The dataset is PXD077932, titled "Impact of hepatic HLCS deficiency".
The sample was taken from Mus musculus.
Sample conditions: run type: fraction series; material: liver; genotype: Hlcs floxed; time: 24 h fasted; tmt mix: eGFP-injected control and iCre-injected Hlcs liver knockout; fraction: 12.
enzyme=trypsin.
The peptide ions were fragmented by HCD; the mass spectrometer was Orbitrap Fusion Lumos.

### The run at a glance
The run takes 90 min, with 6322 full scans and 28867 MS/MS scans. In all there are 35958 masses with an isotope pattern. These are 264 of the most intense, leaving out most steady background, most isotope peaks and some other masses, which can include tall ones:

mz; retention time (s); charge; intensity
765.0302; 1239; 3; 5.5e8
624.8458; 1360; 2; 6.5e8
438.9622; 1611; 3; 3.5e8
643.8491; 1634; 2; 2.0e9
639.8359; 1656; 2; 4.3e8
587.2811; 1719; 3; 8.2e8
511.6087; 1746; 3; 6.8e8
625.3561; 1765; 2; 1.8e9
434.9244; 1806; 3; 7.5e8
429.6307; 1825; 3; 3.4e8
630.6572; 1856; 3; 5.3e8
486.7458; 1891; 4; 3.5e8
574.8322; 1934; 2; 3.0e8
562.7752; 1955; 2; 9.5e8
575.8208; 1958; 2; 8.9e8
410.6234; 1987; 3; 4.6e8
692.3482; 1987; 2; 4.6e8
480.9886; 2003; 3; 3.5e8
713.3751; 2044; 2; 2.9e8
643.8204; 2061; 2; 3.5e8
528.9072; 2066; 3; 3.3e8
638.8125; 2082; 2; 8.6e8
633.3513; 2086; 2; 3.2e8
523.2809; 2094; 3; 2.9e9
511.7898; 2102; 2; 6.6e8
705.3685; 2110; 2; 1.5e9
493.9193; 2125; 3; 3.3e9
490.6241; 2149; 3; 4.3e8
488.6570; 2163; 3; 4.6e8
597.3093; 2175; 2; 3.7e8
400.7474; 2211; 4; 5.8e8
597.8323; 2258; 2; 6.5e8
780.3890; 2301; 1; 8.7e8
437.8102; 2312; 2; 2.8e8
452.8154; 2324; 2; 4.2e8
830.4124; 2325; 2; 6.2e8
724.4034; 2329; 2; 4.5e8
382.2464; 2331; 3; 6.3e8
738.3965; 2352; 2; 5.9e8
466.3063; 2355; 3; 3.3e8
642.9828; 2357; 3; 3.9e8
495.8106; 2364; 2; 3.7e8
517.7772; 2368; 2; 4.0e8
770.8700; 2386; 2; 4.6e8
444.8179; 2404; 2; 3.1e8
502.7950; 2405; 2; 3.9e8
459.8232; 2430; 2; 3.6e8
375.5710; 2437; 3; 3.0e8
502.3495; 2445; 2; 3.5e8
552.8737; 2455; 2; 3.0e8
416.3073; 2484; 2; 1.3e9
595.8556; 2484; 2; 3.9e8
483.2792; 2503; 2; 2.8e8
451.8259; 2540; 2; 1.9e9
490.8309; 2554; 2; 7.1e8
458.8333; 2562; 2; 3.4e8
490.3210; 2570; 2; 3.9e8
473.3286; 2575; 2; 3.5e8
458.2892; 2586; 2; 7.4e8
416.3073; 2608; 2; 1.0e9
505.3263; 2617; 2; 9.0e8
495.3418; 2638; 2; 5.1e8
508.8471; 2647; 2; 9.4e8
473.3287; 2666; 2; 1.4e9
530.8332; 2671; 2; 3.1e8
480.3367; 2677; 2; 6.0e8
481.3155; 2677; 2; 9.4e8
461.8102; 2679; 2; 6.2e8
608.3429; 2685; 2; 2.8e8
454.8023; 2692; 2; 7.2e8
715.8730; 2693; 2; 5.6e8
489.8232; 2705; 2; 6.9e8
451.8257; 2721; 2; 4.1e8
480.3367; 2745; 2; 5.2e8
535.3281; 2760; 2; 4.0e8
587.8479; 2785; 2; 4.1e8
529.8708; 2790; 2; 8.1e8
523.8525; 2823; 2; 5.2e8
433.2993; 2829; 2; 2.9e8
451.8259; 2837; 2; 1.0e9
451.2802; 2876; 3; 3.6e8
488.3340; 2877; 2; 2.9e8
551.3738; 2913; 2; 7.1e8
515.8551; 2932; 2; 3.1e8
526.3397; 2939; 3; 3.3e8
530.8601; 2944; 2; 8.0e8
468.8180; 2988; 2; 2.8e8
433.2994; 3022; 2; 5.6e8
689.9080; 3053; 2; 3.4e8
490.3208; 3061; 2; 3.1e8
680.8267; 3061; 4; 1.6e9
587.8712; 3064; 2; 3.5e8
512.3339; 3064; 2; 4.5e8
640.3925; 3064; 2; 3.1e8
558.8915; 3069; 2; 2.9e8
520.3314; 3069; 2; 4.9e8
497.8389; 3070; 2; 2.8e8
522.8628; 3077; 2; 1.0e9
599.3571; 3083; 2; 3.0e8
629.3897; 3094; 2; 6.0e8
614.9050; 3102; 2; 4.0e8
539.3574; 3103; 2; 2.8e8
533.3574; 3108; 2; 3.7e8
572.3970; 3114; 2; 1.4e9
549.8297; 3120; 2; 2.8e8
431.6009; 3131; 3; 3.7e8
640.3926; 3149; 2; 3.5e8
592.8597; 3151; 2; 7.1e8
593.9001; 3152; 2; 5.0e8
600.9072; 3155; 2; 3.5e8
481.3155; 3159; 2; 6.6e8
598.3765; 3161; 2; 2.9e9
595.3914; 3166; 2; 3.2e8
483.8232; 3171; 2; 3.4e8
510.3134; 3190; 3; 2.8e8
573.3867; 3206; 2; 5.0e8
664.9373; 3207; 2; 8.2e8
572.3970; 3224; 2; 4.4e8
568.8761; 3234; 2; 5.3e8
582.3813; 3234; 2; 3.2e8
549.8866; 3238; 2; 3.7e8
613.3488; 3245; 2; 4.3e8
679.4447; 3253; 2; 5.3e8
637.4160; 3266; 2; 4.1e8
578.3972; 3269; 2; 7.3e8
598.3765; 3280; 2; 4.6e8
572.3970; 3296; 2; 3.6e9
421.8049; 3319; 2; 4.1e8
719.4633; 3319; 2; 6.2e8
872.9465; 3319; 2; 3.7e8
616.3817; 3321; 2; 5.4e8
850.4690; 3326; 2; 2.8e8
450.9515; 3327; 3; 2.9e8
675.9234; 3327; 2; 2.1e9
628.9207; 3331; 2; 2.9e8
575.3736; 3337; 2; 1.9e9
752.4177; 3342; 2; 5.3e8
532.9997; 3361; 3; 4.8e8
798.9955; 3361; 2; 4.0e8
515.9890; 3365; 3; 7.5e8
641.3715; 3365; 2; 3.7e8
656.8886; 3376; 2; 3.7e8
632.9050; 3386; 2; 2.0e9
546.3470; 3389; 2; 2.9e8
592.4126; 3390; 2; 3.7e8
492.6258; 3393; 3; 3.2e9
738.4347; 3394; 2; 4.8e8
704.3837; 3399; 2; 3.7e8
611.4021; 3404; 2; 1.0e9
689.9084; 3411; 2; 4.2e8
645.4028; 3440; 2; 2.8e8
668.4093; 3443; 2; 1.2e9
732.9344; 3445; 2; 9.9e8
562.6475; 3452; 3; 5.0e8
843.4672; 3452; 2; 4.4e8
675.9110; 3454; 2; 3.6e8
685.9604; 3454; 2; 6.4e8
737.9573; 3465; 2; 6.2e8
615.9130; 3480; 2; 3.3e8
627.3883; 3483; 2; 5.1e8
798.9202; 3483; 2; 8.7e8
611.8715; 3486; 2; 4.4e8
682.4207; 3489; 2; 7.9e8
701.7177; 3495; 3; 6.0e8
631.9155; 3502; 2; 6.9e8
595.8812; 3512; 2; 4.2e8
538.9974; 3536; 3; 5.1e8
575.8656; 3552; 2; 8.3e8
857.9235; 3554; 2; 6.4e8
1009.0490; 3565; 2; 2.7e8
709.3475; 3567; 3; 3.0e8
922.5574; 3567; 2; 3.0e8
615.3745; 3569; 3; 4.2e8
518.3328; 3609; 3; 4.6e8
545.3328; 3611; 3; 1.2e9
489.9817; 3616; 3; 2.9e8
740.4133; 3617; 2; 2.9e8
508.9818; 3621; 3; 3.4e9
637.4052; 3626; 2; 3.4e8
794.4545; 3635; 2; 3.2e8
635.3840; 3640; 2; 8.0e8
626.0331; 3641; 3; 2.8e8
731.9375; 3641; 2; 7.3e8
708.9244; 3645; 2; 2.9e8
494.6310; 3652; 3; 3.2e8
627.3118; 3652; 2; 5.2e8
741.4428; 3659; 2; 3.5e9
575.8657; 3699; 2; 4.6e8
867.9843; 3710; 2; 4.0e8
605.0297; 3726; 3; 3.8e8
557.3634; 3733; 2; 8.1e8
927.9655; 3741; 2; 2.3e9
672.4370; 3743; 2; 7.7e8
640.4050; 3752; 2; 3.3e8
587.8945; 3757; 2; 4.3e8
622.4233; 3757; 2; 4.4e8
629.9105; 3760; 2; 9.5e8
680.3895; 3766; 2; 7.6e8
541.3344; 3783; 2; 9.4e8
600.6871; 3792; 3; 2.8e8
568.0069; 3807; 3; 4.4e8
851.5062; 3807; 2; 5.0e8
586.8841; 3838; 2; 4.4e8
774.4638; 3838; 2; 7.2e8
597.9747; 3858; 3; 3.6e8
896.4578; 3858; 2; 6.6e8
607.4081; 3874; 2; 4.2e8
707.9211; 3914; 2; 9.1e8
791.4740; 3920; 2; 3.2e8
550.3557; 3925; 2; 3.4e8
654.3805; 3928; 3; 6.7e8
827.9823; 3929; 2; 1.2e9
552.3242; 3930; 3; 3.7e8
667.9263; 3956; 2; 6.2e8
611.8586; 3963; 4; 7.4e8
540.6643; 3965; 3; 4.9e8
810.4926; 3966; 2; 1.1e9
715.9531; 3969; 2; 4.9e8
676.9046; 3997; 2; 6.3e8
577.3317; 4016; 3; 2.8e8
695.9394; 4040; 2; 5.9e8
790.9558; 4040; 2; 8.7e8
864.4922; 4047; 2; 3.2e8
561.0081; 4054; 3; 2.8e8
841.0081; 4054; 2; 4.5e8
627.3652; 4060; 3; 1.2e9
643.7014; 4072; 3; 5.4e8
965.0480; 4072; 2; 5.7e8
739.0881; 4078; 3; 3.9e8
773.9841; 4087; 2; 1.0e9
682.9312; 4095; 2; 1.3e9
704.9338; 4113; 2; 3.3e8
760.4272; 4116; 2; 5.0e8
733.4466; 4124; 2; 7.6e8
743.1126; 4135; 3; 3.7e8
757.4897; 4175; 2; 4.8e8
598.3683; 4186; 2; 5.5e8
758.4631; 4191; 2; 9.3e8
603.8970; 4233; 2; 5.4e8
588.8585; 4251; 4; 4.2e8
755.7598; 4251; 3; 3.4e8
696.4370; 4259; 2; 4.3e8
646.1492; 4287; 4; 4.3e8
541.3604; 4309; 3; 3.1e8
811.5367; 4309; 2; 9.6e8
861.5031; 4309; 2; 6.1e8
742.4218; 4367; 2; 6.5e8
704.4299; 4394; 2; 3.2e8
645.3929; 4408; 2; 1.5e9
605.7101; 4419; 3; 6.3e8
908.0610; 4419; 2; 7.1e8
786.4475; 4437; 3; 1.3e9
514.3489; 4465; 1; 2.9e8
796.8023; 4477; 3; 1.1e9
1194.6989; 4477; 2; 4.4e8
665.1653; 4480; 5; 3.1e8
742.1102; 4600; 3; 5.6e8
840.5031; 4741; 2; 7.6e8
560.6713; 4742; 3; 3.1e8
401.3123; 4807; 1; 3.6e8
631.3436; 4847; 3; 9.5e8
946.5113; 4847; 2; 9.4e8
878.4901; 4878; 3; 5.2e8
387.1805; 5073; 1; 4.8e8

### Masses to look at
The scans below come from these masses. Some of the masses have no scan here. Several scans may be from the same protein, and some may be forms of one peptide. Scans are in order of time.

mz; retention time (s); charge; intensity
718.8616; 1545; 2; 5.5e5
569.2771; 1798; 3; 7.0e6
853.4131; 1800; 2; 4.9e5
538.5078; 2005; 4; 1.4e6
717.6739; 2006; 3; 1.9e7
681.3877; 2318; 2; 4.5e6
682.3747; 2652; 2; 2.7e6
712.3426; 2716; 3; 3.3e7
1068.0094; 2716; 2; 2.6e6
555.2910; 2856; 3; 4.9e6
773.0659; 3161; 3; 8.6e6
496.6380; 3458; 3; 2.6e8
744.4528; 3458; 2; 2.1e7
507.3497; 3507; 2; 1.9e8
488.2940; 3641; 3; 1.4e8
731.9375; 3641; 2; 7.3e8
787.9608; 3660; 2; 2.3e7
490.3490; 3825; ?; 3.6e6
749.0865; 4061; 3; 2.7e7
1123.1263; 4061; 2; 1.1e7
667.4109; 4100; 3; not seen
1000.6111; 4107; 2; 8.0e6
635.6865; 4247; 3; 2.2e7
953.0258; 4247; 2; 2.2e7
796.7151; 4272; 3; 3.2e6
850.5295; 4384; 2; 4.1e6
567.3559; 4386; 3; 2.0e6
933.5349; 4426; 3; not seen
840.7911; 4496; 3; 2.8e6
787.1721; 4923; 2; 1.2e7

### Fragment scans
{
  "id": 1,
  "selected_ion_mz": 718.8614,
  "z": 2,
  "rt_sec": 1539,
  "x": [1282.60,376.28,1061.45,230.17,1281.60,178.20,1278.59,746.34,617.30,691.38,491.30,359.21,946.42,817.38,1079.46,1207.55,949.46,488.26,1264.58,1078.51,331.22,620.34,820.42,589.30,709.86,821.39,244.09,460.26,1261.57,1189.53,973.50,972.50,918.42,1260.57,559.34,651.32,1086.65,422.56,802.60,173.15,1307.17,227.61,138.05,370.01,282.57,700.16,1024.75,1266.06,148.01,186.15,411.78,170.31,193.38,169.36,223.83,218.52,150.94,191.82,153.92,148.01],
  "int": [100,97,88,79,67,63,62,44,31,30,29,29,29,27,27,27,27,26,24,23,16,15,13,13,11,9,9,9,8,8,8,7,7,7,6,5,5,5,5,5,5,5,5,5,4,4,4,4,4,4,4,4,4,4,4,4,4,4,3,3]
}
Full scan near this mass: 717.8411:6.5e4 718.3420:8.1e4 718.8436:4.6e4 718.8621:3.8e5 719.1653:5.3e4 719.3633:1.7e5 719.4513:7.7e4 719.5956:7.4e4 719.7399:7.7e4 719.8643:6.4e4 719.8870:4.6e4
Candidates:
1. [+229.1629]-EEEEAEDK[+229.1629] (confidence 99%)
Fragment assignments: 376.28 = y1, 1061.45 = b7, 230.17 = tag ion, 746.34 = b4, 617.30 = b3, 691.38 = y4, 491.30 = y2, 359.21 = b1, 946.42 = b6, 817.38 = b5, 949.46 = y6, 488.26 = b2, 1078.51 = y7, 331.22 = a1, 620.34 = y3, 820.42 = y5, 589.30 = a3, 709.86 = prec-18^2+, 460.26 = a2, 918.42 = a6

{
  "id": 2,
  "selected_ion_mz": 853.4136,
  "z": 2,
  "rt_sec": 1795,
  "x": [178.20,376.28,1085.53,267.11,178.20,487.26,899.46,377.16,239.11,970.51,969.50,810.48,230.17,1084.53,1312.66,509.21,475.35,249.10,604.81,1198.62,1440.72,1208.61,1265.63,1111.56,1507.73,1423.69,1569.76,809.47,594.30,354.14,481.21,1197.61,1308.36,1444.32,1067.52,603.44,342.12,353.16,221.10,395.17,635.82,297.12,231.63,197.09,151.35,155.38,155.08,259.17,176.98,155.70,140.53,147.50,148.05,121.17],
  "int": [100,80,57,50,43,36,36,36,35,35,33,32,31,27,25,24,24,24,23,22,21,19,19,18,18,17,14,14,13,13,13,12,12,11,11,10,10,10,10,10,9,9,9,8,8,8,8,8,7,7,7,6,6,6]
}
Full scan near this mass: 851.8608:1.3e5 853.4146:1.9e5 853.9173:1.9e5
Candidates:
1. HEQNIDC[+57.0215]GGGYVK[+229.1629] (confidence 99%)
Fragment assignments: 376.28 = y1, 267.11 = b2, 377.16 = b3-18, 239.11 = a2, 970.51 = y7 iso1, 969.50 = y7, 230.17 = tag ion, 1084.53 = y8, 509.21 = b4, 475.35 = y2, 249.10 = b2-18, 809.47 = y6, 481.21 = a4, 1197.61 = y9, 395.17 = b3

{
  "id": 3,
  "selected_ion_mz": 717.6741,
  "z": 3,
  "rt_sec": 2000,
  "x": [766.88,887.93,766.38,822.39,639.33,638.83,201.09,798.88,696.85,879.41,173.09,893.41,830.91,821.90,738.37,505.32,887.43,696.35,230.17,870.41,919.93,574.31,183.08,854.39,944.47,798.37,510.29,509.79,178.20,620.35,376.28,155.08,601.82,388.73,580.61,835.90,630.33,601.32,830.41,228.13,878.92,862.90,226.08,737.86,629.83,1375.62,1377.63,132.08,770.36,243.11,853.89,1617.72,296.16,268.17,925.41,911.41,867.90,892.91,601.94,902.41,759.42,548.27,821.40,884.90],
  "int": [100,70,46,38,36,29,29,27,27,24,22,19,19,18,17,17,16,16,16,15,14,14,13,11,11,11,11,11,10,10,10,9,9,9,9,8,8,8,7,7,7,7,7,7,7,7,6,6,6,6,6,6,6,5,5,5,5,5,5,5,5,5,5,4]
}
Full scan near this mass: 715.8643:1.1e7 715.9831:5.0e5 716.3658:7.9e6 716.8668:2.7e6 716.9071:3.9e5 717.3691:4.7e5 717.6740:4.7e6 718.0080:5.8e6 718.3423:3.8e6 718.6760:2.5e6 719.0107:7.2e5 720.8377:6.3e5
Candidates:
1. EAINQGM[+15.9949]DEELERDEK[+229.1629] (confidence 99%)
Fragment assignments: 766.38 = y11-64^2+, 639.33 = y8^2+ iso1, 638.83 = y8^2+, 201.09 = b2, 696.85 = y9^2+ iso1, 173.09 = a2, 505.32 = y2, 696.35 = y9^2+, 230.17 = tag ion, 574.31 = y7^2+, 183.08 = b2-18, 854.39 = y12-17^2+ iso1, 798.37 = y11^2+, 510.29 = y6^2+ iso1, 509.79 = y6^2+, 620.35 = y3, 376.28 = y1, 388.73 = y4^2+, 630.33 = y8-18^2+ iso1, 629.83 = y8-18^2+, 853.89 = y12-17^2+, 296.16 = b3-18, 759.42 = y4-17

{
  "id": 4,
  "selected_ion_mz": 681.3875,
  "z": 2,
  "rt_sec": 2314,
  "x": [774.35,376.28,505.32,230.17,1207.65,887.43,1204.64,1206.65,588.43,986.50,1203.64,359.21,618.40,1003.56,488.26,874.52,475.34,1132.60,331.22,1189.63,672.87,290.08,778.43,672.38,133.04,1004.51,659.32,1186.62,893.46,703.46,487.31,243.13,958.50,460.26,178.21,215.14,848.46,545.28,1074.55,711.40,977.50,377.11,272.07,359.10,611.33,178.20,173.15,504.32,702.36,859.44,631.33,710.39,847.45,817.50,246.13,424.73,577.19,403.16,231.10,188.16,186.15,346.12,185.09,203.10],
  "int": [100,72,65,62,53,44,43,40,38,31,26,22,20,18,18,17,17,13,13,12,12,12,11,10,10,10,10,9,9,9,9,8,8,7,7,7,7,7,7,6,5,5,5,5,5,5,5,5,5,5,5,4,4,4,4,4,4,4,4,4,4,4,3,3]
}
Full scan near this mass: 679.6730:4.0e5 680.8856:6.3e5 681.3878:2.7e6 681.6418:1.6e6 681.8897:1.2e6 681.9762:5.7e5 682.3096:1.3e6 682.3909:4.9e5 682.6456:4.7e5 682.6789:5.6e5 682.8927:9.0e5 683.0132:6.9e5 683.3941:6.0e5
Candidates:
1. [+229.1629]-EEGNDLVK[+229.1629] (confidence 99%)
Fragment assignments: 774.35 = b5, 376.28 = y1, 230.17 = tag ion, 887.43 = b6, 588.43 = y3, 986.50 = b7, 359.21 = b1, 1003.56 = y7, 488.26 = b2, 874.52 = y6, 475.34 = y2, 331.22 = a1, 672.87 = prec-17^2+, 672.38 = prec-18^2+, 659.32 = b4, 703.46 = y4, 958.50 = a7, 460.26 = a2, 545.28 = b3, 859.44 = a6, 631.33 = a4, 817.50 = y5

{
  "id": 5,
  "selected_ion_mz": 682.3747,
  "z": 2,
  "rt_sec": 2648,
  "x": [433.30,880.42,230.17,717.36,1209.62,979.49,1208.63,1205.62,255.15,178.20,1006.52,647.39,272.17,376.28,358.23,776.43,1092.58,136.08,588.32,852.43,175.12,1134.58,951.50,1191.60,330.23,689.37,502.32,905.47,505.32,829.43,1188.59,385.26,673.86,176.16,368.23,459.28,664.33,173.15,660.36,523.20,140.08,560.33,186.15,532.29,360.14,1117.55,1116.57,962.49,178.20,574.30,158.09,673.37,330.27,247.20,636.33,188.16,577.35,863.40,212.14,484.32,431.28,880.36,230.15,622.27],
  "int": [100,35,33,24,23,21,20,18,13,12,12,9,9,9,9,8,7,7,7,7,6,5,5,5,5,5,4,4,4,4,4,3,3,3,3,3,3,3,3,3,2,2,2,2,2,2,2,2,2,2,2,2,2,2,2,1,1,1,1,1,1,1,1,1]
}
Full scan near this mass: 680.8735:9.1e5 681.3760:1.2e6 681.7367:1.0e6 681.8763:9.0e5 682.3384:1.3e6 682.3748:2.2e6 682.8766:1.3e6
Candidates:
1. [+229.1629]-QTEEYVLPR (confidence 99%)
Fragment assignments: 880.42 = b5, 230.17 = tag ion, 717.36 = b4, 979.49 = b6, 255.15 = y2-17, 1006.52 = y8, 647.39 = y5, 272.17 = y2, 358.23 = b1, 776.43 = y6, 1092.58 = b7, 136.08 = immonium Y, 588.32 = b3, 852.43 = a5, 175.12 = y1, 951.50 = a6, 330.23 = a1, 689.37 = a4, 905.47 = y7, 385.26 = y3, 673.86 = prec-17^2+, 368.23 = y3-17, 459.28 = b2, 523.20 = internal-TEEY, 560.33 = a3, 360.14 = internal-TEE, 158.09 = y1-17, 673.37 = prec-18^2+, 863.40 = b5-17, 484.32 = y4, 431.28 = a2

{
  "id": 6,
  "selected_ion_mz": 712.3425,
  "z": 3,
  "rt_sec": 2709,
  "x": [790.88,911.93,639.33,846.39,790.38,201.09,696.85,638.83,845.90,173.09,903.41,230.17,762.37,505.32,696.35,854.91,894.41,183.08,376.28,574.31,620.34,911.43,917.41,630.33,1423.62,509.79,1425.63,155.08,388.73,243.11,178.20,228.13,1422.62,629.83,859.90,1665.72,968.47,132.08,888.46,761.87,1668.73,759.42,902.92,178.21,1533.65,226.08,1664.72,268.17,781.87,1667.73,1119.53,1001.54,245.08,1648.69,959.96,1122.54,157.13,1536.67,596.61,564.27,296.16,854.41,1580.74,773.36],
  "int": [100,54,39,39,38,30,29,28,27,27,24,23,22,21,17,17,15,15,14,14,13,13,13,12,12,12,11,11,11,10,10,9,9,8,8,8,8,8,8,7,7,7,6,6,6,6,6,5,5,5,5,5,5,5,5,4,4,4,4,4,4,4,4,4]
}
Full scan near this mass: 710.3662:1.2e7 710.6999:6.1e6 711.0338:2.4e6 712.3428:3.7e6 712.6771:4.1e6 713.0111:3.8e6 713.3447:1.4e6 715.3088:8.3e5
Against scan 3, this peptide measures about 15.99 Da lighter. Shared peaks include that scan's y1, y2, y3, y4^2+, y6^2+, y7^2+, y8^2+ and y9^2+. Shifted by that mass, divided by the ion's charge: that scan's y11^2+ to 790.38.
Candidates:
1. EAINQGMDEELERDEK[+229.1629] (confidence 99%)
Fragment assignments: 639.33 = y8^2+ iso1, 846.39 = y12-17^2+ iso1, 790.38 = y11^2+, 201.09 = b2, 638.83 = y8^2+, 845.90 = y12-17^2+, 173.09 = a2, 230.17 = tag ion, 505.32 = y2, 696.35 = y9^2+, 183.08 = b2-18, 376.28 = y1, 574.31 = y7^2+, 620.34 = y3, 911.43 = y13^2+, 630.33 = y8-18^2+ iso1, 509.79 = y6^2+, 388.73 = y4^2+, 629.83 = y8-18^2+, 888.46 = y5-17, 761.87 = y10^2+, 759.42 = y4-17, 902.92 = y13-17^2+, 1001.54 = y6-17, 296.16 = b3-18, 854.41 = y12^2+

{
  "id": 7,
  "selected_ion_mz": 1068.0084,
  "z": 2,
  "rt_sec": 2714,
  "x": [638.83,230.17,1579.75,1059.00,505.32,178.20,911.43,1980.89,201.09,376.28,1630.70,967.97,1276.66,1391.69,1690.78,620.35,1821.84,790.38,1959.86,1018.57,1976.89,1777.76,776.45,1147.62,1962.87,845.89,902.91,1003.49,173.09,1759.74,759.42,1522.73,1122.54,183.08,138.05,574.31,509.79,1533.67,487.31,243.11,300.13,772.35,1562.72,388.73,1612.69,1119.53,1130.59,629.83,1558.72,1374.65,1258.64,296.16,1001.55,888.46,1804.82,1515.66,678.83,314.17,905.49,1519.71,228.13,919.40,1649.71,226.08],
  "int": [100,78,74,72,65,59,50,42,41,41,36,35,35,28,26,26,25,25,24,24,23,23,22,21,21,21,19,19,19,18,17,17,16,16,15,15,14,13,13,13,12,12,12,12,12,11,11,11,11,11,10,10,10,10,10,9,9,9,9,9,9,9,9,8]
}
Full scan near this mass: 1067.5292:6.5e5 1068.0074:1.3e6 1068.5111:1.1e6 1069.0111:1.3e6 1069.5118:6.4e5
Same neutral mass as scan 6, in a different charge state and at about the same time. Recurring here: scan 6's b2, y1, y2, y3, y8^2+, y11^2+ and y13^2+.
Candidates:
1. EAINQGMDEELERDEK[+229.1629] (confidence 99%)
Fragment assignments: 638.83 = y8^2+, 230.17 = tag ion, 1579.75 = y11, 1059.00 = prec-18^2+, 505.32 = y2, 911.43 = y13^2+, 201.09 = b2, 376.28 = y1, 1630.70 = b14, 967.97 = y14^2+, 1276.66 = y8, 1391.69 = y9, 1690.78 = y12-17, 620.35 = y3, 1821.84 = y13, 790.38 = y11^2+, 1018.57 = y6, 776.45 = y4, 1147.62 = y7, 845.89 = y12-17^2+, 902.91 = y13-17^2+, 1003.49 = y15^2+, 173.09 = a2, 1759.74 = b15, 759.42 = y4-17, 1522.73 = y10, 183.08 = b2-18, 487.31 = y2-18, 243.11 = internal-NQ, 300.13 = internal-NQG, 1562.72 = y11-17, 1612.69 = b14-18, 1130.59 = y7-17, 629.83 = y8-18^2+, 1374.65 = y9-17, 1258.64 = y8-18, 296.16 = b3-18, 1001.55 = y6-17, 888.46 = y5-17, 1804.82 = y13-17, 1515.66 = b13, 314.17 = b3, 905.49 = y5, 228.13 = internal-IN

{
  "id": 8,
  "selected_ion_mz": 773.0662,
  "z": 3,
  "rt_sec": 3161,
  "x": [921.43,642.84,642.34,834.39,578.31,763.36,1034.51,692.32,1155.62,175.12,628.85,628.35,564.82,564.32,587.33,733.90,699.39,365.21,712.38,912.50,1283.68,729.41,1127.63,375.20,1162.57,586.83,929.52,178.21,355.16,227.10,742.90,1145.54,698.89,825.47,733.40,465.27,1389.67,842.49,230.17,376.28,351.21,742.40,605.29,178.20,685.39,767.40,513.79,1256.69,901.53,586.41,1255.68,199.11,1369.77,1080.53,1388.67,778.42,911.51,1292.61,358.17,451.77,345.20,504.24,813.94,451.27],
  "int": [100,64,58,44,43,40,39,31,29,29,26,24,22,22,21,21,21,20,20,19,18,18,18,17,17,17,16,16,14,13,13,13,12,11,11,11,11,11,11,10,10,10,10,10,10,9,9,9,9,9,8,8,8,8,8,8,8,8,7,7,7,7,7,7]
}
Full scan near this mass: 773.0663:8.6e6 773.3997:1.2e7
Candidates:
1. [+229.1629]-DRVEISPEQLSAASTEAER (confidence 99%)
Fragment assignments: 921.43 = y9, 642.84 = b9^2+ iso1, 642.34 = b9^2+, 834.39 = y8, 578.31 = b8^2+, 763.36 = y7, 1034.51 = y10, 692.32 = y6, 1155.62 = b8, 175.12 = y1, 699.39 = b10^2+ iso1, 365.21 = b4^2+, 712.38 = b4-17, 912.50 = b6-17, 1283.68 = b9, 729.41 = b4, 1127.63 = a8, 375.20 = y3, 1162.57 = y11, 929.52 = b6, 355.16 = internal-PEQ, 227.10 = internal-PE, 742.90 = b11^2+ iso1, 1145.54 = y11-17, 698.89 = b10^2+, 825.47 = b5-17, 733.40 = b11-18^2+, 465.27 = b6^2+, 1389.67 = y13 iso1, 842.49 = b5, 230.17 = tag ion, 742.40 = b11^2+, 605.29 = y5, 767.40 = prec-17^3+, 513.79 = b7^2+, 1256.69 = a9 iso1, 901.53 = a6, 1255.68 = a9, 199.11 = internal-PE-28, 1388.67 = y13, 911.51 = b6-18, 358.17 = y3-17, 345.20 = b1, 504.24 = y4

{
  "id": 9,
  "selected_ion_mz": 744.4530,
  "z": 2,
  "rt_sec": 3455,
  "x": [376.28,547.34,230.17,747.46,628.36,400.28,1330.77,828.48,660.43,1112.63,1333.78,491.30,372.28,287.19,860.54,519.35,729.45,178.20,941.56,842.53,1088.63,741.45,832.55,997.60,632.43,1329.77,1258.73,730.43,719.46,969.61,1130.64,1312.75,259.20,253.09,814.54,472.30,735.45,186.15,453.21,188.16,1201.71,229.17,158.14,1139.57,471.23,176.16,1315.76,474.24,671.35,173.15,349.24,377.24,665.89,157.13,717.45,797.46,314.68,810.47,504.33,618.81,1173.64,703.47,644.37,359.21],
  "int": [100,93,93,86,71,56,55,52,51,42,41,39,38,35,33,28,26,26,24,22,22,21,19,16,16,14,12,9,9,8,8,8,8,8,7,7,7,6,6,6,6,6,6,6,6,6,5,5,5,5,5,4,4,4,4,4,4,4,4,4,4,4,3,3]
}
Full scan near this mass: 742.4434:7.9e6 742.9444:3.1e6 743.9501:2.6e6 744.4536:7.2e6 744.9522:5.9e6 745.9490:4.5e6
Candidates:
1. [+229.1629]-GLFISIHDK[+229.1629] (confidence 99%)
Fragment assignments: 376.28 = y1, 547.34 = b3, 230.17 = tag ion, 747.46 = b5, 628.36 = y3, 400.28 = b2, 828.48 = y5, 660.43 = b4, 1112.63 = b8, 491.30 = y2, 372.28 = a2, 287.19 = b1, 860.54 = b6, 519.35 = a3, 729.45 = b5-18, 941.56 = y6, 842.53 = b6-18, 1088.63 = y7, 741.45 = y4, 832.55 = a6, 997.60 = b7, 632.43 = a4, 719.46 = a5, 969.61 = a7, 259.20 = a1, 253.09 = internal-HD, 735.45 = prec-18^2+, 453.21 = internal-SIHD, 1201.71 = y8, 810.47 = y5-18

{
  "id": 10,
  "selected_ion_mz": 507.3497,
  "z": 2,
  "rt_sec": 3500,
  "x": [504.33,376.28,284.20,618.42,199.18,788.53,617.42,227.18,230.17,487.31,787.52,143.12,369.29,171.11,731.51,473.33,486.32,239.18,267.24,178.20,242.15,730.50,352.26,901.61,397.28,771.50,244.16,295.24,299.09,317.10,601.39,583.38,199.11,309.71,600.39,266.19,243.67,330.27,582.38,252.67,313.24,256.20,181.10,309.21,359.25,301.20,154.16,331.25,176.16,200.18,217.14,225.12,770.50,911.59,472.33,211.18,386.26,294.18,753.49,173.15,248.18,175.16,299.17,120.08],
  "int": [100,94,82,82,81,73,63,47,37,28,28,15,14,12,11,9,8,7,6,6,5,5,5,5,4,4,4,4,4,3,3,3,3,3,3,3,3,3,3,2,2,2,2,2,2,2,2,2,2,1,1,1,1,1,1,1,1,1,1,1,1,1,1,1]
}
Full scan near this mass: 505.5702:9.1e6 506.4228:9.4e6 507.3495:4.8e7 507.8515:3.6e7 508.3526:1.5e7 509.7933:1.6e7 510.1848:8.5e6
Candidates:
1. LLGLLQK[+229.1629] (confidence 98%)
Fragment assignments: 504.33 = y2, 376.28 = y1, 284.20 = b3, 199.18 = a2, 617.42 = y3, 227.18 = b2, 230.17 = tag ion, 487.31 = y2-17, 787.52 = y5, 143.12 = internal-LG-28, 369.29 = a4, 171.11 = internal-LG, 486.32 = y2-18, 242.15 = internal-LQ, 730.50 = y4, 397.28 = b4, 600.39 = y3-17, 266.19 = b3-18, 256.20 = a3, 359.25 = y1-17, 770.50 = y5-17

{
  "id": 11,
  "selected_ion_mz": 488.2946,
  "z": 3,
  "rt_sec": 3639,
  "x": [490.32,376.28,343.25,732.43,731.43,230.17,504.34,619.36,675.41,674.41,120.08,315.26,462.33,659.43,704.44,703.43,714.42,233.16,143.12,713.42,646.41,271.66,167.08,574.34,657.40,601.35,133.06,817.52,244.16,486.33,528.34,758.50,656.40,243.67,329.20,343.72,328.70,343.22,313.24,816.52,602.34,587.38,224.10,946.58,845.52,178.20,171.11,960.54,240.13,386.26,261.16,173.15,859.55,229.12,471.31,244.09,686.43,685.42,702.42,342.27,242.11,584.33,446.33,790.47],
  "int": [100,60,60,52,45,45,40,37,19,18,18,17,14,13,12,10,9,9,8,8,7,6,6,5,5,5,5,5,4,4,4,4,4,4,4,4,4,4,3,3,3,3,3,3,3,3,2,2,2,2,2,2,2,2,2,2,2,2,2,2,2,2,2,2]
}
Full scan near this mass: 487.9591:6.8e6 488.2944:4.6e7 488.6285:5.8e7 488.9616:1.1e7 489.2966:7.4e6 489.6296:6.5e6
Candidates:
1. [+229.1629]-LFPSGLDQK[+229.1629] (confidence 99%)
Fragment assignments: 490.32 = b2, 376.28 = y1, 343.25 = b1, 731.43 = b5, 230.17 = tag ion, 504.34 = y2, 619.36 = y3, 674.41 = b4, 120.08 = immonium F, 315.26 = a1, 462.33 = a2, 703.43 = a5, 143.12 = internal-GL-28, 713.42 = b5-18, 646.41 = a4, 601.35 = y3-18, 244.16 = y2-17^2+, 486.33 = y2-18, 656.40 = b4-18, 602.34 = y3-17, 587.38 = b3, 224.10 = internal-PSG-18, 171.11 = internal-GL, 229.12 = internal-LD, 244.09 = internal-DQ, 242.11 = internal-PSG

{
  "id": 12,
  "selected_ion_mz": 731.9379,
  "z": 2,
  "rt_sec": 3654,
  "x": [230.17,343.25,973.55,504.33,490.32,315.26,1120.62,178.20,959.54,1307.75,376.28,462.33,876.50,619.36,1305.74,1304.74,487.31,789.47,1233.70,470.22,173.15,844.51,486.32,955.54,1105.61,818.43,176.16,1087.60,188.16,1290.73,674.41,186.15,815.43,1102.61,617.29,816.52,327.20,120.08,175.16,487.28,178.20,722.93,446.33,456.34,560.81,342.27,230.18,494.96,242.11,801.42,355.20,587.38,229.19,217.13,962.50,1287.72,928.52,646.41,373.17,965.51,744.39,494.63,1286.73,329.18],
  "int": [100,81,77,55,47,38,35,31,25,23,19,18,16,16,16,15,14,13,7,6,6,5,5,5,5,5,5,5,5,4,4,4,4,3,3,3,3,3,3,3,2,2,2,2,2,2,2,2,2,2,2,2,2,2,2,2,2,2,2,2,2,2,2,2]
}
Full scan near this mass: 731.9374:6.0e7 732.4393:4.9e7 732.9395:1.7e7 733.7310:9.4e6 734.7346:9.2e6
Same neutral mass as scan 11, at another charge and at about the same time. Recurring here: scan 11's b1, b2, b3, b4, y1, y2 and y3.
Candidates:
1. [+229.1629]-LFPSGLDQK[+229.1629] (confidence 99%)
Fragment assignments: 230.17 = tag ion, 343.25 = b1, 973.55 = y7, 504.33 = y2, 490.32 = b2, 315.26 = a1, 1120.62 = y8, 959.54 = b7, 376.28 = y1, 462.33 = a2, 876.50 = y6, 619.36 = y3, 487.31 = y2-17, 789.47 = y5, 470.22 = internal-PSGLD, 844.51 = b6, 486.32 = y2-18, 955.54 = y7-18, 1087.60 = b8, 674.41 = b4, 1102.61 = y8-18, 816.52 = a6, 120.08 = immonium F, 487.28 = y7^2+, 722.93 = prec-18^2+, 560.81 = y8^2+, 242.11 = internal-PSG, 355.20 = internal-PSGL, 587.38 = b3, 646.41 = a4, 373.17 = internal-SGLD

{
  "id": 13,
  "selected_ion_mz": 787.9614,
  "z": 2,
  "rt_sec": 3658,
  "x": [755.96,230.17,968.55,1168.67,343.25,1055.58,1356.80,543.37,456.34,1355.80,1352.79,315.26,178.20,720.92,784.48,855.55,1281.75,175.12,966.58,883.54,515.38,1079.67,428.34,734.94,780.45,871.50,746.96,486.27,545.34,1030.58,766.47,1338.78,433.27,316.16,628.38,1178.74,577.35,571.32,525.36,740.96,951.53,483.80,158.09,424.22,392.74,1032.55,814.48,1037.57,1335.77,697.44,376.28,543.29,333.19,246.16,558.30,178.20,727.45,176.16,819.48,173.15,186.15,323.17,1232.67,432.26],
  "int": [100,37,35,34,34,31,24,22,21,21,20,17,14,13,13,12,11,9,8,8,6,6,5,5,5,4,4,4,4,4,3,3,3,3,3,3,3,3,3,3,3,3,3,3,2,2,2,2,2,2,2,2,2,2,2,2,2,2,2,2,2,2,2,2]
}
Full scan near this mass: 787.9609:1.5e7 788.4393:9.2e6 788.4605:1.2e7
Candidates:
1. [+229.1629]-LLSPGSVM[+15.9949]LVSAR (confidence 99%)
Fragment assignments: 755.96 = prec-64^2+, 230.17 = tag ion, 968.55 = y10-64, 1168.67 = y12-64, 343.25 = b1, 1055.58 = y11-64, 543.37 = b3, 456.34 = b2, 315.26 = a1, 784.48 = b6, 855.55 = a7, 175.12 = y1, 966.58 = b8-64, 883.54 = b7, 515.38 = a3, 1079.67 = b9-64, 428.34 = a2, 871.50 = y9-64, 545.34 = y5, 1030.58 = b8, 766.47 = b6-18, 316.16 = y3-17, 628.38 = y6-64, 1178.74 = b10-64, 525.36 = b3-18, 158.09 = y1-17, 1032.55 = y10, 814.48 = y8-64, 697.44 = b5, 333.19 = y3, 246.16 = y2, 727.45 = y7-64, 1232.67 = y12, 432.26 = y4

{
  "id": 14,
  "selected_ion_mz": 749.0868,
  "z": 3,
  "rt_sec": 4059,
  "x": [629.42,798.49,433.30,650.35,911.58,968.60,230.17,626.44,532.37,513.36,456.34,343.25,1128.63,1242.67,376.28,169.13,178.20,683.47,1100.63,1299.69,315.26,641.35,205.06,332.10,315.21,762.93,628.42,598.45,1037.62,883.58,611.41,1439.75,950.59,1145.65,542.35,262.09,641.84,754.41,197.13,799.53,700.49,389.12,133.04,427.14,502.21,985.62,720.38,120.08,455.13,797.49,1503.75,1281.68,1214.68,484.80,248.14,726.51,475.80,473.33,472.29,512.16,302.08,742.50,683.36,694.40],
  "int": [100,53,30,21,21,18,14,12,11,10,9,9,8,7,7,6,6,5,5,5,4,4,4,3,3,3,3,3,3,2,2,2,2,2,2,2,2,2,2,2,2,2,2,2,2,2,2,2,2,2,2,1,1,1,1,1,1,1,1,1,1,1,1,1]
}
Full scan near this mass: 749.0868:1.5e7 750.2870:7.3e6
Candidates:
1. [+229.1629]-ILGLGDLGC[+57.0215]NGM[+15.9949]GIPVGK[+229.1629] (confidence 99%)
Fragment assignments: 629.42 = y4, 798.49 = b6, 433.30 = y2, 911.58 = b7, 968.60 = b8, 230.17 = tag ion, 626.44 = b4, 532.37 = y3, 513.36 = b3, 456.34 = b2, 343.25 = b1, 1128.63 = b9, 1242.67 = b10, 376.28 = y1, 169.13 = internal-PV-28, 683.47 = b5, 1100.63 = a9, 1299.69 = b11, 315.26 = a1, 205.06 = internal-GM[+15.9949], 332.10 = internal-GC[+57.0215]N, 315.21 = y4^2+, 598.45 = a4, 883.58 = a7, 611.41 = y4-18, 1439.75 = b13-64, 950.59 = b8-18, 262.09 = internal-GM[+15.9949]G, 197.13 = internal-PV, 799.53 = y6, 389.12 = internal-GC[+57.0215]NG, 133.04 = immonium C(cam), 1503.75 = b13, 1281.68 = b11-18, 1214.68 = a10, 742.50 = y5

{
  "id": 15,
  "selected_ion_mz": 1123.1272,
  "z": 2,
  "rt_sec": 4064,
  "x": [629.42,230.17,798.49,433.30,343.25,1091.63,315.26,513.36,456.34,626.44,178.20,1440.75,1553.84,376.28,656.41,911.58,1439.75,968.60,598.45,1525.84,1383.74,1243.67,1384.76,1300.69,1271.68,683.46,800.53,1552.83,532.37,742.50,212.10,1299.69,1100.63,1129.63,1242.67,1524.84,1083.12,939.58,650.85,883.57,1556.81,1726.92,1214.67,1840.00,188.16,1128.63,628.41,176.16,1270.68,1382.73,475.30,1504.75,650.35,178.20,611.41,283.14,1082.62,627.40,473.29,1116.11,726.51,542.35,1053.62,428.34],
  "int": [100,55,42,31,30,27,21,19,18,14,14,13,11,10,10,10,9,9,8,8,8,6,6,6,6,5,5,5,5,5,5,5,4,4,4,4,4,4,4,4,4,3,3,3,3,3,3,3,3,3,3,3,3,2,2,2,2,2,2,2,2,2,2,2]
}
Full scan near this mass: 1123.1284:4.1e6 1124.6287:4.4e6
Same neutral mass as scan 14, at another charge and at about the same time. Recurring here: that scan's b9, b10, b11, y1, y2, y3, y4 and y5.
Candidates:
1. [+229.1629]-ILGLGDLGC[+57.0215]NGM[+15.9949]GIPVGK[+229.1629] (confidence 99%)
Fragment assignments: 629.42 = y4, 230.17 = tag ion, 798.49 = b6, 433.30 = y2, 343.25 = b1, 315.26 = a1, 513.36 = b3, 456.34 = b2, 626.44 = b4, 1440.75 = b13-64 iso1, 376.28 = y1, 911.58 = b7, 1439.75 = b13-64, 968.60 = b8, 598.45 = a4, 1243.67 = b10 iso1, 1300.69 = b11 iso1, 683.46 = b5, 1552.83 = b14-64, 532.37 = y3, 742.50 = y5, 1299.69 = b11, 1100.63 = a9, 1129.63 = b9 iso1, 1242.67 = b10, 939.58 = y8-64, 1128.63 = b9, 1270.68 = y11-64, 1382.73 = b12-64, 611.41 = y4-18, 1053.62 = y9-64, 428.34 = a2

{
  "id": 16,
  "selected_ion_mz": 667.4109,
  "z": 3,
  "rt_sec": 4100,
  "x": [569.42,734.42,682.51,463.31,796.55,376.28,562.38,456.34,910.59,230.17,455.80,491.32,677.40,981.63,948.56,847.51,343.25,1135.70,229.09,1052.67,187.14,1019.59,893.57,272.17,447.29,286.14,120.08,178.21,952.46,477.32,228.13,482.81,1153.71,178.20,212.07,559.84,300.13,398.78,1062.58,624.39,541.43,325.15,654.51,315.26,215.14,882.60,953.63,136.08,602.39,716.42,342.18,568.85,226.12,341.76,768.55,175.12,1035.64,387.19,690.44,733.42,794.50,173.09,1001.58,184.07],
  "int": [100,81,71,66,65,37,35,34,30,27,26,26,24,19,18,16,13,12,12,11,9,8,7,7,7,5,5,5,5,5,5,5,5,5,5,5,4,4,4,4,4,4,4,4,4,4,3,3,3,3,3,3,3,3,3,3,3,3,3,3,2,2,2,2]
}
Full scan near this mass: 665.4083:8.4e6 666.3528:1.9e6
Candidates:
1. [+229.1629]-LLLINNAATLGDVSK[+229.1629] (confidence 99%)
Fragment assignments: 569.42 = b3, 734.42 = y5, 682.51 = b4, 463.31 = y2, 796.55 = b5, 376.28 = y1, 562.38 = y3, 456.34 = b2, 910.59 = b6, 230.17 = tag ion, 677.40 = y4, 981.63 = b7, 948.56 = y7, 847.51 = y6, 343.25 = b1, 1135.70 = b9-18, 229.09 = internal-NN, 1052.67 = b8, 187.14 = internal-TL-28, 1019.59 = y8, 893.57 = b6-17, 286.14 = internal-LGD, 228.13 = internal-IN, 1153.71 = b9, 300.13 = internal-NNA, 541.43 = a3, 654.51 = a4, 315.26 = a1, 215.14 = internal-TL, 882.60 = a6, 953.63 = a7, 342.18 = internal-INN, 768.55 = a5, 1035.64 = b8-17, 387.19 = internal-TLGD, 173.09 = internal-AT, 1001.58 = y8-18

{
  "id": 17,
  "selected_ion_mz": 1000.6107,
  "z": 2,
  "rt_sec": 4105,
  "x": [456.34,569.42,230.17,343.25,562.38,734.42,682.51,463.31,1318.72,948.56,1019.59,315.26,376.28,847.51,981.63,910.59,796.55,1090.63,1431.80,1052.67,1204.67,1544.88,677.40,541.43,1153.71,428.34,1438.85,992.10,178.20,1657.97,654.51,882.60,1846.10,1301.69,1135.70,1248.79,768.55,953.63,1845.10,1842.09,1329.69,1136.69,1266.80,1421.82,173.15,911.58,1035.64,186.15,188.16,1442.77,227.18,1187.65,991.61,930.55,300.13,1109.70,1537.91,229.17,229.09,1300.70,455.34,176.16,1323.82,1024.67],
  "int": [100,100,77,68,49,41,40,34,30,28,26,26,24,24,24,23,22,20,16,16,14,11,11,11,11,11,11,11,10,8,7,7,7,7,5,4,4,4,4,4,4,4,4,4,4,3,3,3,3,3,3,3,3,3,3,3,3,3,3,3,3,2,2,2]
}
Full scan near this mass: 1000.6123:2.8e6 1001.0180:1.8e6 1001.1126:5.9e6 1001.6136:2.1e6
Same neutral mass as scan 16, in a different charge state and at about the same time. Shared peaks include that scan's y1, y2, y3, y4, y5, y6, y7 and y8.
Candidates:
1. [+229.1629]-LLLINNAATLGDVSK[+229.1629] (confidence 99%)
Fragment assignments: 456.34 = b2, 569.42 = b3, 230.17 = tag ion, 343.25 = b1, 562.38 = y3, 734.42 = y5, 682.51 = b4, 463.31 = y2, 1318.72 = y11, 948.56 = y7, 1019.59 = y8, 315.26 = a1, 376.28 = y1, 847.51 = y6, 981.63 = b7, 910.59 = b6, 796.55 = b5, 1090.63 = y9, 1431.80 = y12, 1052.67 = b8, 1204.67 = y10, 1544.88 = y13, 677.40 = y4, 541.43 = a3, 1153.71 = b9, 428.34 = a2, 1438.85 = b12, 992.10 = prec-17^2+, 1657.97 = y14, 654.51 = a4, 882.60 = a6, 1301.69 = y11-17, 1135.70 = b9-18, 1248.79 = b10-18, 768.55 = a5, 953.63 = a7, 1136.69 = b9-17, 1266.80 = b10, 1421.82 = b12-17, 1035.64 = b8-17, 227.18 = internal-LL, 1187.65 = y10-17, 991.61 = prec-18^2+, 930.55 = y7-18, 300.13 = internal-NNA, 1537.91 = b13, 229.09 = internal-NN, 1300.70 = y11-18, 1323.82 = b11, 1024.67 = a8

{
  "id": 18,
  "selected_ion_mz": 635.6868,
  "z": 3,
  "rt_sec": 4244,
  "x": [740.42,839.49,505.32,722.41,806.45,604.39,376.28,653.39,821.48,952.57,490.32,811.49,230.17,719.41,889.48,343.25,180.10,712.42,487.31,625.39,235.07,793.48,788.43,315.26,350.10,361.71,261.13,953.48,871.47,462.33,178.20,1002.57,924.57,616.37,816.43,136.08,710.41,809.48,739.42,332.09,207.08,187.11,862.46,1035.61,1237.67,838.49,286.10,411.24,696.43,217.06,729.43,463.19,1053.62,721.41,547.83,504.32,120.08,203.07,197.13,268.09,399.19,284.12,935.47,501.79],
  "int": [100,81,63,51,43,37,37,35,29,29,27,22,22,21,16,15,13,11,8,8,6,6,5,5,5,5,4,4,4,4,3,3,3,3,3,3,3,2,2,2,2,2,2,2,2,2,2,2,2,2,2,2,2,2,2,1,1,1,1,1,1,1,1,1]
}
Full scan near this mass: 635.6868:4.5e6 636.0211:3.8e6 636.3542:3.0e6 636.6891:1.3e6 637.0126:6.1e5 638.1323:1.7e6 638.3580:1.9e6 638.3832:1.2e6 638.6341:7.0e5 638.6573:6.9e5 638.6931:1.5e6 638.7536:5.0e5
Candidates:
1. [+229.1629]-LFYSVLM[+15.9949]SDVEK[+229.1629] (confidence 99%)
Fragment assignments: 740.42 = b4, 839.49 = b5, 505.32 = y2, 722.41 = b4-18, 806.45 = y5, 604.39 = y3, 376.28 = y1, 653.39 = b3, 821.48 = b5-18, 952.57 = b6, 490.32 = b2, 811.49 = a5, 230.17 = tag ion, 719.41 = y4, 889.48 = y6-64, 343.25 = b1, 712.42 = a4, 487.31 = y2-18, 625.39 = a3, 235.07 = internal-M[+15.9949]S, 788.43 = y5-18, 315.26 = a1, 350.10 = internal-M[+15.9949]SD, 261.13 = internal-LM[+15.9949], 953.48 = y6, 462.33 = a2, 1002.57 = y7-64, 924.57 = a6, 136.08 = immonium Y, 332.09 = internal-M[+15.9949]SD-18, 207.08 = internal-M[+15.9949]S-28, 187.11 = internal-SV, 1035.61 = b7-64, 1237.67 = b9-64, 217.06 = internal-M[+15.9949]S-18, 463.19 = internal-LM[+15.9949]SD, 120.08 = immonium F, 203.07 = internal-SD, 935.47 = y6-18

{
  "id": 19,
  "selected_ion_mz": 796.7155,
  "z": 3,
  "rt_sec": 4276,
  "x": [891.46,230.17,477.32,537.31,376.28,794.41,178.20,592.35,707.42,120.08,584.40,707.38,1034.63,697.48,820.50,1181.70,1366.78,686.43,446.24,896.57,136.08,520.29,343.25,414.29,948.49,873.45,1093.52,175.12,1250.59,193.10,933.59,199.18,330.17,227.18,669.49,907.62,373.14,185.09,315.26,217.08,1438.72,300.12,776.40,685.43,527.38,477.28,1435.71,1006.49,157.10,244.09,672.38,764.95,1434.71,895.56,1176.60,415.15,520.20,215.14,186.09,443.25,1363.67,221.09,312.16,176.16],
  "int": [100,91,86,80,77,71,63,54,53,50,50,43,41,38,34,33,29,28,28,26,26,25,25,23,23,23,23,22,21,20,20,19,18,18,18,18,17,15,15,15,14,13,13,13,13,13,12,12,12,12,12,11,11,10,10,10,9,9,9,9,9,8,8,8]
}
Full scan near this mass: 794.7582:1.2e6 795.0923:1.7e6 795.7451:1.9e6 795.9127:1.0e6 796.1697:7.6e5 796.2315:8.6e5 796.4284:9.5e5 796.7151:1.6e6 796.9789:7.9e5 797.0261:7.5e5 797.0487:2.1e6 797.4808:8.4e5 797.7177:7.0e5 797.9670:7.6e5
Candidates:
1. GYFNEELSEILSDPSDDTK[+229.1629] (confidence 99%)
Fragment assignments: 891.46 = y6, 230.17 = tag ion, 477.32 = y2, 376.28 = y1, 794.41 = y5, 592.35 = y3, 120.08 = immonium F, 707.38 = y4, 446.24 = y6^2+, 136.08 = immonium Y, 873.45 = y6-18, 1093.52 = y8, 193.10 = a2, 330.17 = internal-ELS, 373.14 = internal-NEE, 300.12 = internal-SDP, 776.40 = y5-18, 1006.49 = y7, 415.15 = internal-DPSD, 520.20 = internal-FNEE, 443.25 = internal-LSEI, 221.09 = b2, 312.16 = internal-ELS-18

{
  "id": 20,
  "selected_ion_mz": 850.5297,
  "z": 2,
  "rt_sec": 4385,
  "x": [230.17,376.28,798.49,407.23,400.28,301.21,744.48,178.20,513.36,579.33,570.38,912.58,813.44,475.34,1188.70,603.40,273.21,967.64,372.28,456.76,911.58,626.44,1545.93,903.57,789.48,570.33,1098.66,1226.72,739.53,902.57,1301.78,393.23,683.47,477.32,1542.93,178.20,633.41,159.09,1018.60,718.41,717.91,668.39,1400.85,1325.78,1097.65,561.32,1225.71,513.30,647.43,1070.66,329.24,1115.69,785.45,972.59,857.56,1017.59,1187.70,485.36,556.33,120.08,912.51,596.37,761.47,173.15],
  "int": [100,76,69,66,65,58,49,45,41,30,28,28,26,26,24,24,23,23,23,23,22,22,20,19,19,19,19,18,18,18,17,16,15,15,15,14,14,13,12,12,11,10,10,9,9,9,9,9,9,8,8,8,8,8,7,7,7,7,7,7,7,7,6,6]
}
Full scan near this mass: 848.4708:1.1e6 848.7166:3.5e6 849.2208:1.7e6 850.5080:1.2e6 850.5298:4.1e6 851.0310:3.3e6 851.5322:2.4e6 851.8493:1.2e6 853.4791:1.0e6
Candidates:
1. [+229.1629]-AVLGLDLWQVK[+229.1629] (confidence 99%)
Fragment assignments: 230.17 = tag ion, 376.28 = y1, 798.49 = b6, 400.28 = b2, 301.21 = b1, 513.36 = b3, 570.38 = b4, 475.34 = y2, 603.40 = y3, 273.21 = a1, 372.28 = a2, 911.58 = b7, 903.57 = y5 iso1, 789.48 = y4, 902.57 = y5, 683.47 = b5, 159.09 = immonium W, 1097.65 = b8, 1225.71 = b9, 1017.59 = y6, 1187.70 = y8, 485.36 = a3

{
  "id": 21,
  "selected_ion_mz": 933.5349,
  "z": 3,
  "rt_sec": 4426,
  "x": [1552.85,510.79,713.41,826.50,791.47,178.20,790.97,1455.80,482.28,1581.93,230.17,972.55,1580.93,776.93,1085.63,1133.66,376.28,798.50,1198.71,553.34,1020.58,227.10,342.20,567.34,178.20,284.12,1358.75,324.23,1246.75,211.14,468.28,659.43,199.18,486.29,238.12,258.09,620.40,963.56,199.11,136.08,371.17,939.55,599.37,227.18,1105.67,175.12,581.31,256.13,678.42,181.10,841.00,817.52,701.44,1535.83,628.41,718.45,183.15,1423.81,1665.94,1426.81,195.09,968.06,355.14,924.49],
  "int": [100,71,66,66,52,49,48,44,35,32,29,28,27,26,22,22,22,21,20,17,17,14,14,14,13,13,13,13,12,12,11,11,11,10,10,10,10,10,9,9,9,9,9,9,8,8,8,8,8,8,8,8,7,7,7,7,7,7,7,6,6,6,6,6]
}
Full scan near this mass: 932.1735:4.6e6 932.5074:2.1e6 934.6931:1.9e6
Candidates:
1. [+229.1629]-QQLNIHGLLPPC[+57.0215]IISQELQVLR (confidence 99%)
Fragment assignments: 1552.85 = y13, 510.79 = b7^2+, 713.41 = b4, 826.50 = b5, 1455.80 = y12, 482.28 = b6^2+, 230.17 = tag ion, 972.55 = y8, 776.93 = y13^2+, 1085.63 = y9, 1133.66 = b8, 798.50 = a5, 1198.71 = y10, 1020.58 = b7, 567.34 = b8^2+, 1358.75 = y11, 324.23 = internal-LLP, 1246.75 = b9, 211.14 = internal-LP, 199.18 = internal-LL-28, 486.29 = b2, 258.09 = internal-PC[+57.0215], 963.56 = b6, 371.17 = internal-PC[+57.0215]I, 599.37 = b3, 227.18 = internal-LL, 1105.67 = a8, 175.12 = y1, 581.31 = internal-PPC[+57.0215]II, 1535.83 = y13-17, 628.41 = y5, 183.15 = internal-LP-28, 1665.94 = y14, 195.09 = internal-HG, 355.14 = internal-PPC[+57.0215]

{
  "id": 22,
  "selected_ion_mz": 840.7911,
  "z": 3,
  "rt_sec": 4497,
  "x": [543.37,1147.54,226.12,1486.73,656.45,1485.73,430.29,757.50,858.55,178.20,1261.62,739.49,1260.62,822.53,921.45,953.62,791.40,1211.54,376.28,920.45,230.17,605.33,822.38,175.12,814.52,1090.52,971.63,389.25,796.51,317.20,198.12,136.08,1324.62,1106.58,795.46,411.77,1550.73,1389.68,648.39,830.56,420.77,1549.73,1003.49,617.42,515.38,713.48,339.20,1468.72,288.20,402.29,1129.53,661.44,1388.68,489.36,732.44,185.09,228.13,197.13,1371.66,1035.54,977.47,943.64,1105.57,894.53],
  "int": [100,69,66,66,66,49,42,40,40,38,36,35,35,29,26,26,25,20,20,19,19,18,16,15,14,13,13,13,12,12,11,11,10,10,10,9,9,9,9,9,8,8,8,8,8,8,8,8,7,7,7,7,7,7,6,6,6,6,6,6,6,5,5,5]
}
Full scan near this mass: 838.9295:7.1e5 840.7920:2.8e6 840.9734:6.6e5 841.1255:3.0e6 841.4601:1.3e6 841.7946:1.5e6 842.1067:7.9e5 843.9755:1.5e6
Candidates:
1. [+229.1629]-SLLLTTIPQIGSM[+15.9949]EWSETLR (confidence 99%)
Fragment assignments: 543.37 = b3, 1147.54 = y10-64, 226.12 = internal-PQ, 1486.73 = y13-64 iso1, 656.45 = b4, 1485.73 = y13-64, 430.29 = b2, 757.50 = b5, 858.55 = b6, 1261.62 = y11-64 iso1, 739.49 = b5-18, 1260.62 = y11-64, 953.62 = b7-18, 791.40 = y6, 1211.54 = y10, 920.45 = y7, 230.17 = tag ion, 605.33 = y5, 175.12 = y1, 1090.52 = y9-64, 971.63 = b7, 389.25 = y3, 317.20 = b1, 198.12 = internal-PQ-28, 1324.62 = y11, 1550.73 = y13 iso1, 1389.68 = y12-64 iso1, 830.56 = a6, 1549.73 = y13, 1003.49 = y8-64, 515.38 = a3, 339.20 = internal-IPQ, 288.20 = y2, 402.29 = a2, 1388.68 = y12-64, 943.64 = a7

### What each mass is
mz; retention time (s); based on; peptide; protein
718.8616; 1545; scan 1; [+229.1629]-EEEEAEDK[+229.1629]; Calr
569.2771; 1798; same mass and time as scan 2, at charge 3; HEQNIDC[+57.0215]GGGYVK[+229.1629]; Calr
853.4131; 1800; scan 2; HEQNIDC[+57.0215]GGGYVK[+229.1629]; Calr
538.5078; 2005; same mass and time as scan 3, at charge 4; EAINQGM[+15.9949]DEELERDEK[+229.1629]; Pdhb
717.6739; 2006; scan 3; EAINQGM[+15.9949]DEELERDEK[+229.1629]; Pdhb
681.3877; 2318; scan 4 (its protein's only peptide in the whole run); [+229.1629]-EEGNDLVK[+229.1629]; Tomm34 (rests on one peptide)
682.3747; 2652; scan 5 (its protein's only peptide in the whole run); [+229.1629]-QTEEYVLPR; Nadsyn1 (rests on one peptide)
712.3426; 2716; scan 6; EAINQGMDEELERDEK[+229.1629]; Pdhb
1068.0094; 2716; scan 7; EAINQGMDEELERDEK[+229.1629]; Pdhb
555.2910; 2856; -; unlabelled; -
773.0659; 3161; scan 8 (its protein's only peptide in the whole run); [+229.1629]-DRVEISPEQLSAASTEAER; Brcc3 (rests on one peptide)
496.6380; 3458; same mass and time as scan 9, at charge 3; [+229.1629]-GLFISIHDK[+229.1629]; Me1
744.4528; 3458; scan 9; [+229.1629]-GLFISIHDK[+229.1629]; Me1
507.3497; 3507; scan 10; LLGLLQK[+229.1629]; Spr
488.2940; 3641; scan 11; [+229.1629]-LFPSGLDQK[+229.1629]; Calr
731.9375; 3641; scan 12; [+229.1629]-LFPSGLDQK[+229.1629]; Calr
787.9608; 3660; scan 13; [+229.1629]-LLSPGSVM[+15.9949]LVSAR; Spr
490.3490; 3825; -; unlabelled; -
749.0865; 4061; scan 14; [+229.1629]-ILGLGDLGC[+57.0215]NGM[+15.9949]GIPVGK[+229.1629]; Me1
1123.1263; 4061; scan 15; [+229.1629]-ILGLGDLGC[+57.0215]NGM[+15.9949]GIPVGK[+229.1629]; Me1
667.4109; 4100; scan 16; [+229.1629]-LLLINNAATLGDVSK[+229.1629]; Spr
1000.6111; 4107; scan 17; [+229.1629]-LLLINNAATLGDVSK[+229.1629]; Spr
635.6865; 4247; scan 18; [+229.1629]-LFYSVLM[+15.9949]SDVEK[+229.1629]; Me1
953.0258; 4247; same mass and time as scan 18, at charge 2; [+229.1629]-LFYSVLM[+15.9949]SDVEK[+229.1629]; Me1
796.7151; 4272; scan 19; GYFNEELSEILSDPSDDTK[+229.1629]; Dsp
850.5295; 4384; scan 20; [+229.1629]-AVLGLDLWQVK[+229.1629]; Calr
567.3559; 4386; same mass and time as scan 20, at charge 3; [+229.1629]-AVLGLDLWQVK[+229.1629]; Calr
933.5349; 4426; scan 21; [+229.1629]-QQLNIHGLLPPC[+57.0215]IISQELQVLR; Me1
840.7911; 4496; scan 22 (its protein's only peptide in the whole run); [+229.1629]-SLLLTTIPQIGSM[+15.9949]EWSETLR; Mtap (rests on one peptide)
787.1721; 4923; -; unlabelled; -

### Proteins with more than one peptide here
- Scans 1, 2, 11, 12 and 20: 4 peptides of Calreticulin (Calr, P14211). These scans cover residues 99-120, 312-322 and 378-385 of its 416 residues.
- Scans 9, 14, 15, 18 and 21: 4 peptides of NADP-dependent malic enzyme (Me1, P06801). These scans cover residues 36-57, 85-96, 122-130 and 156-173 of its 572 residues.
- Scans 10, 13, 16 and 17: 3 peptides of Sepiapterin reductase (Spr, Q64105). These scans cover residues 31-43, 96-110 and 242-248 of its 261 residues.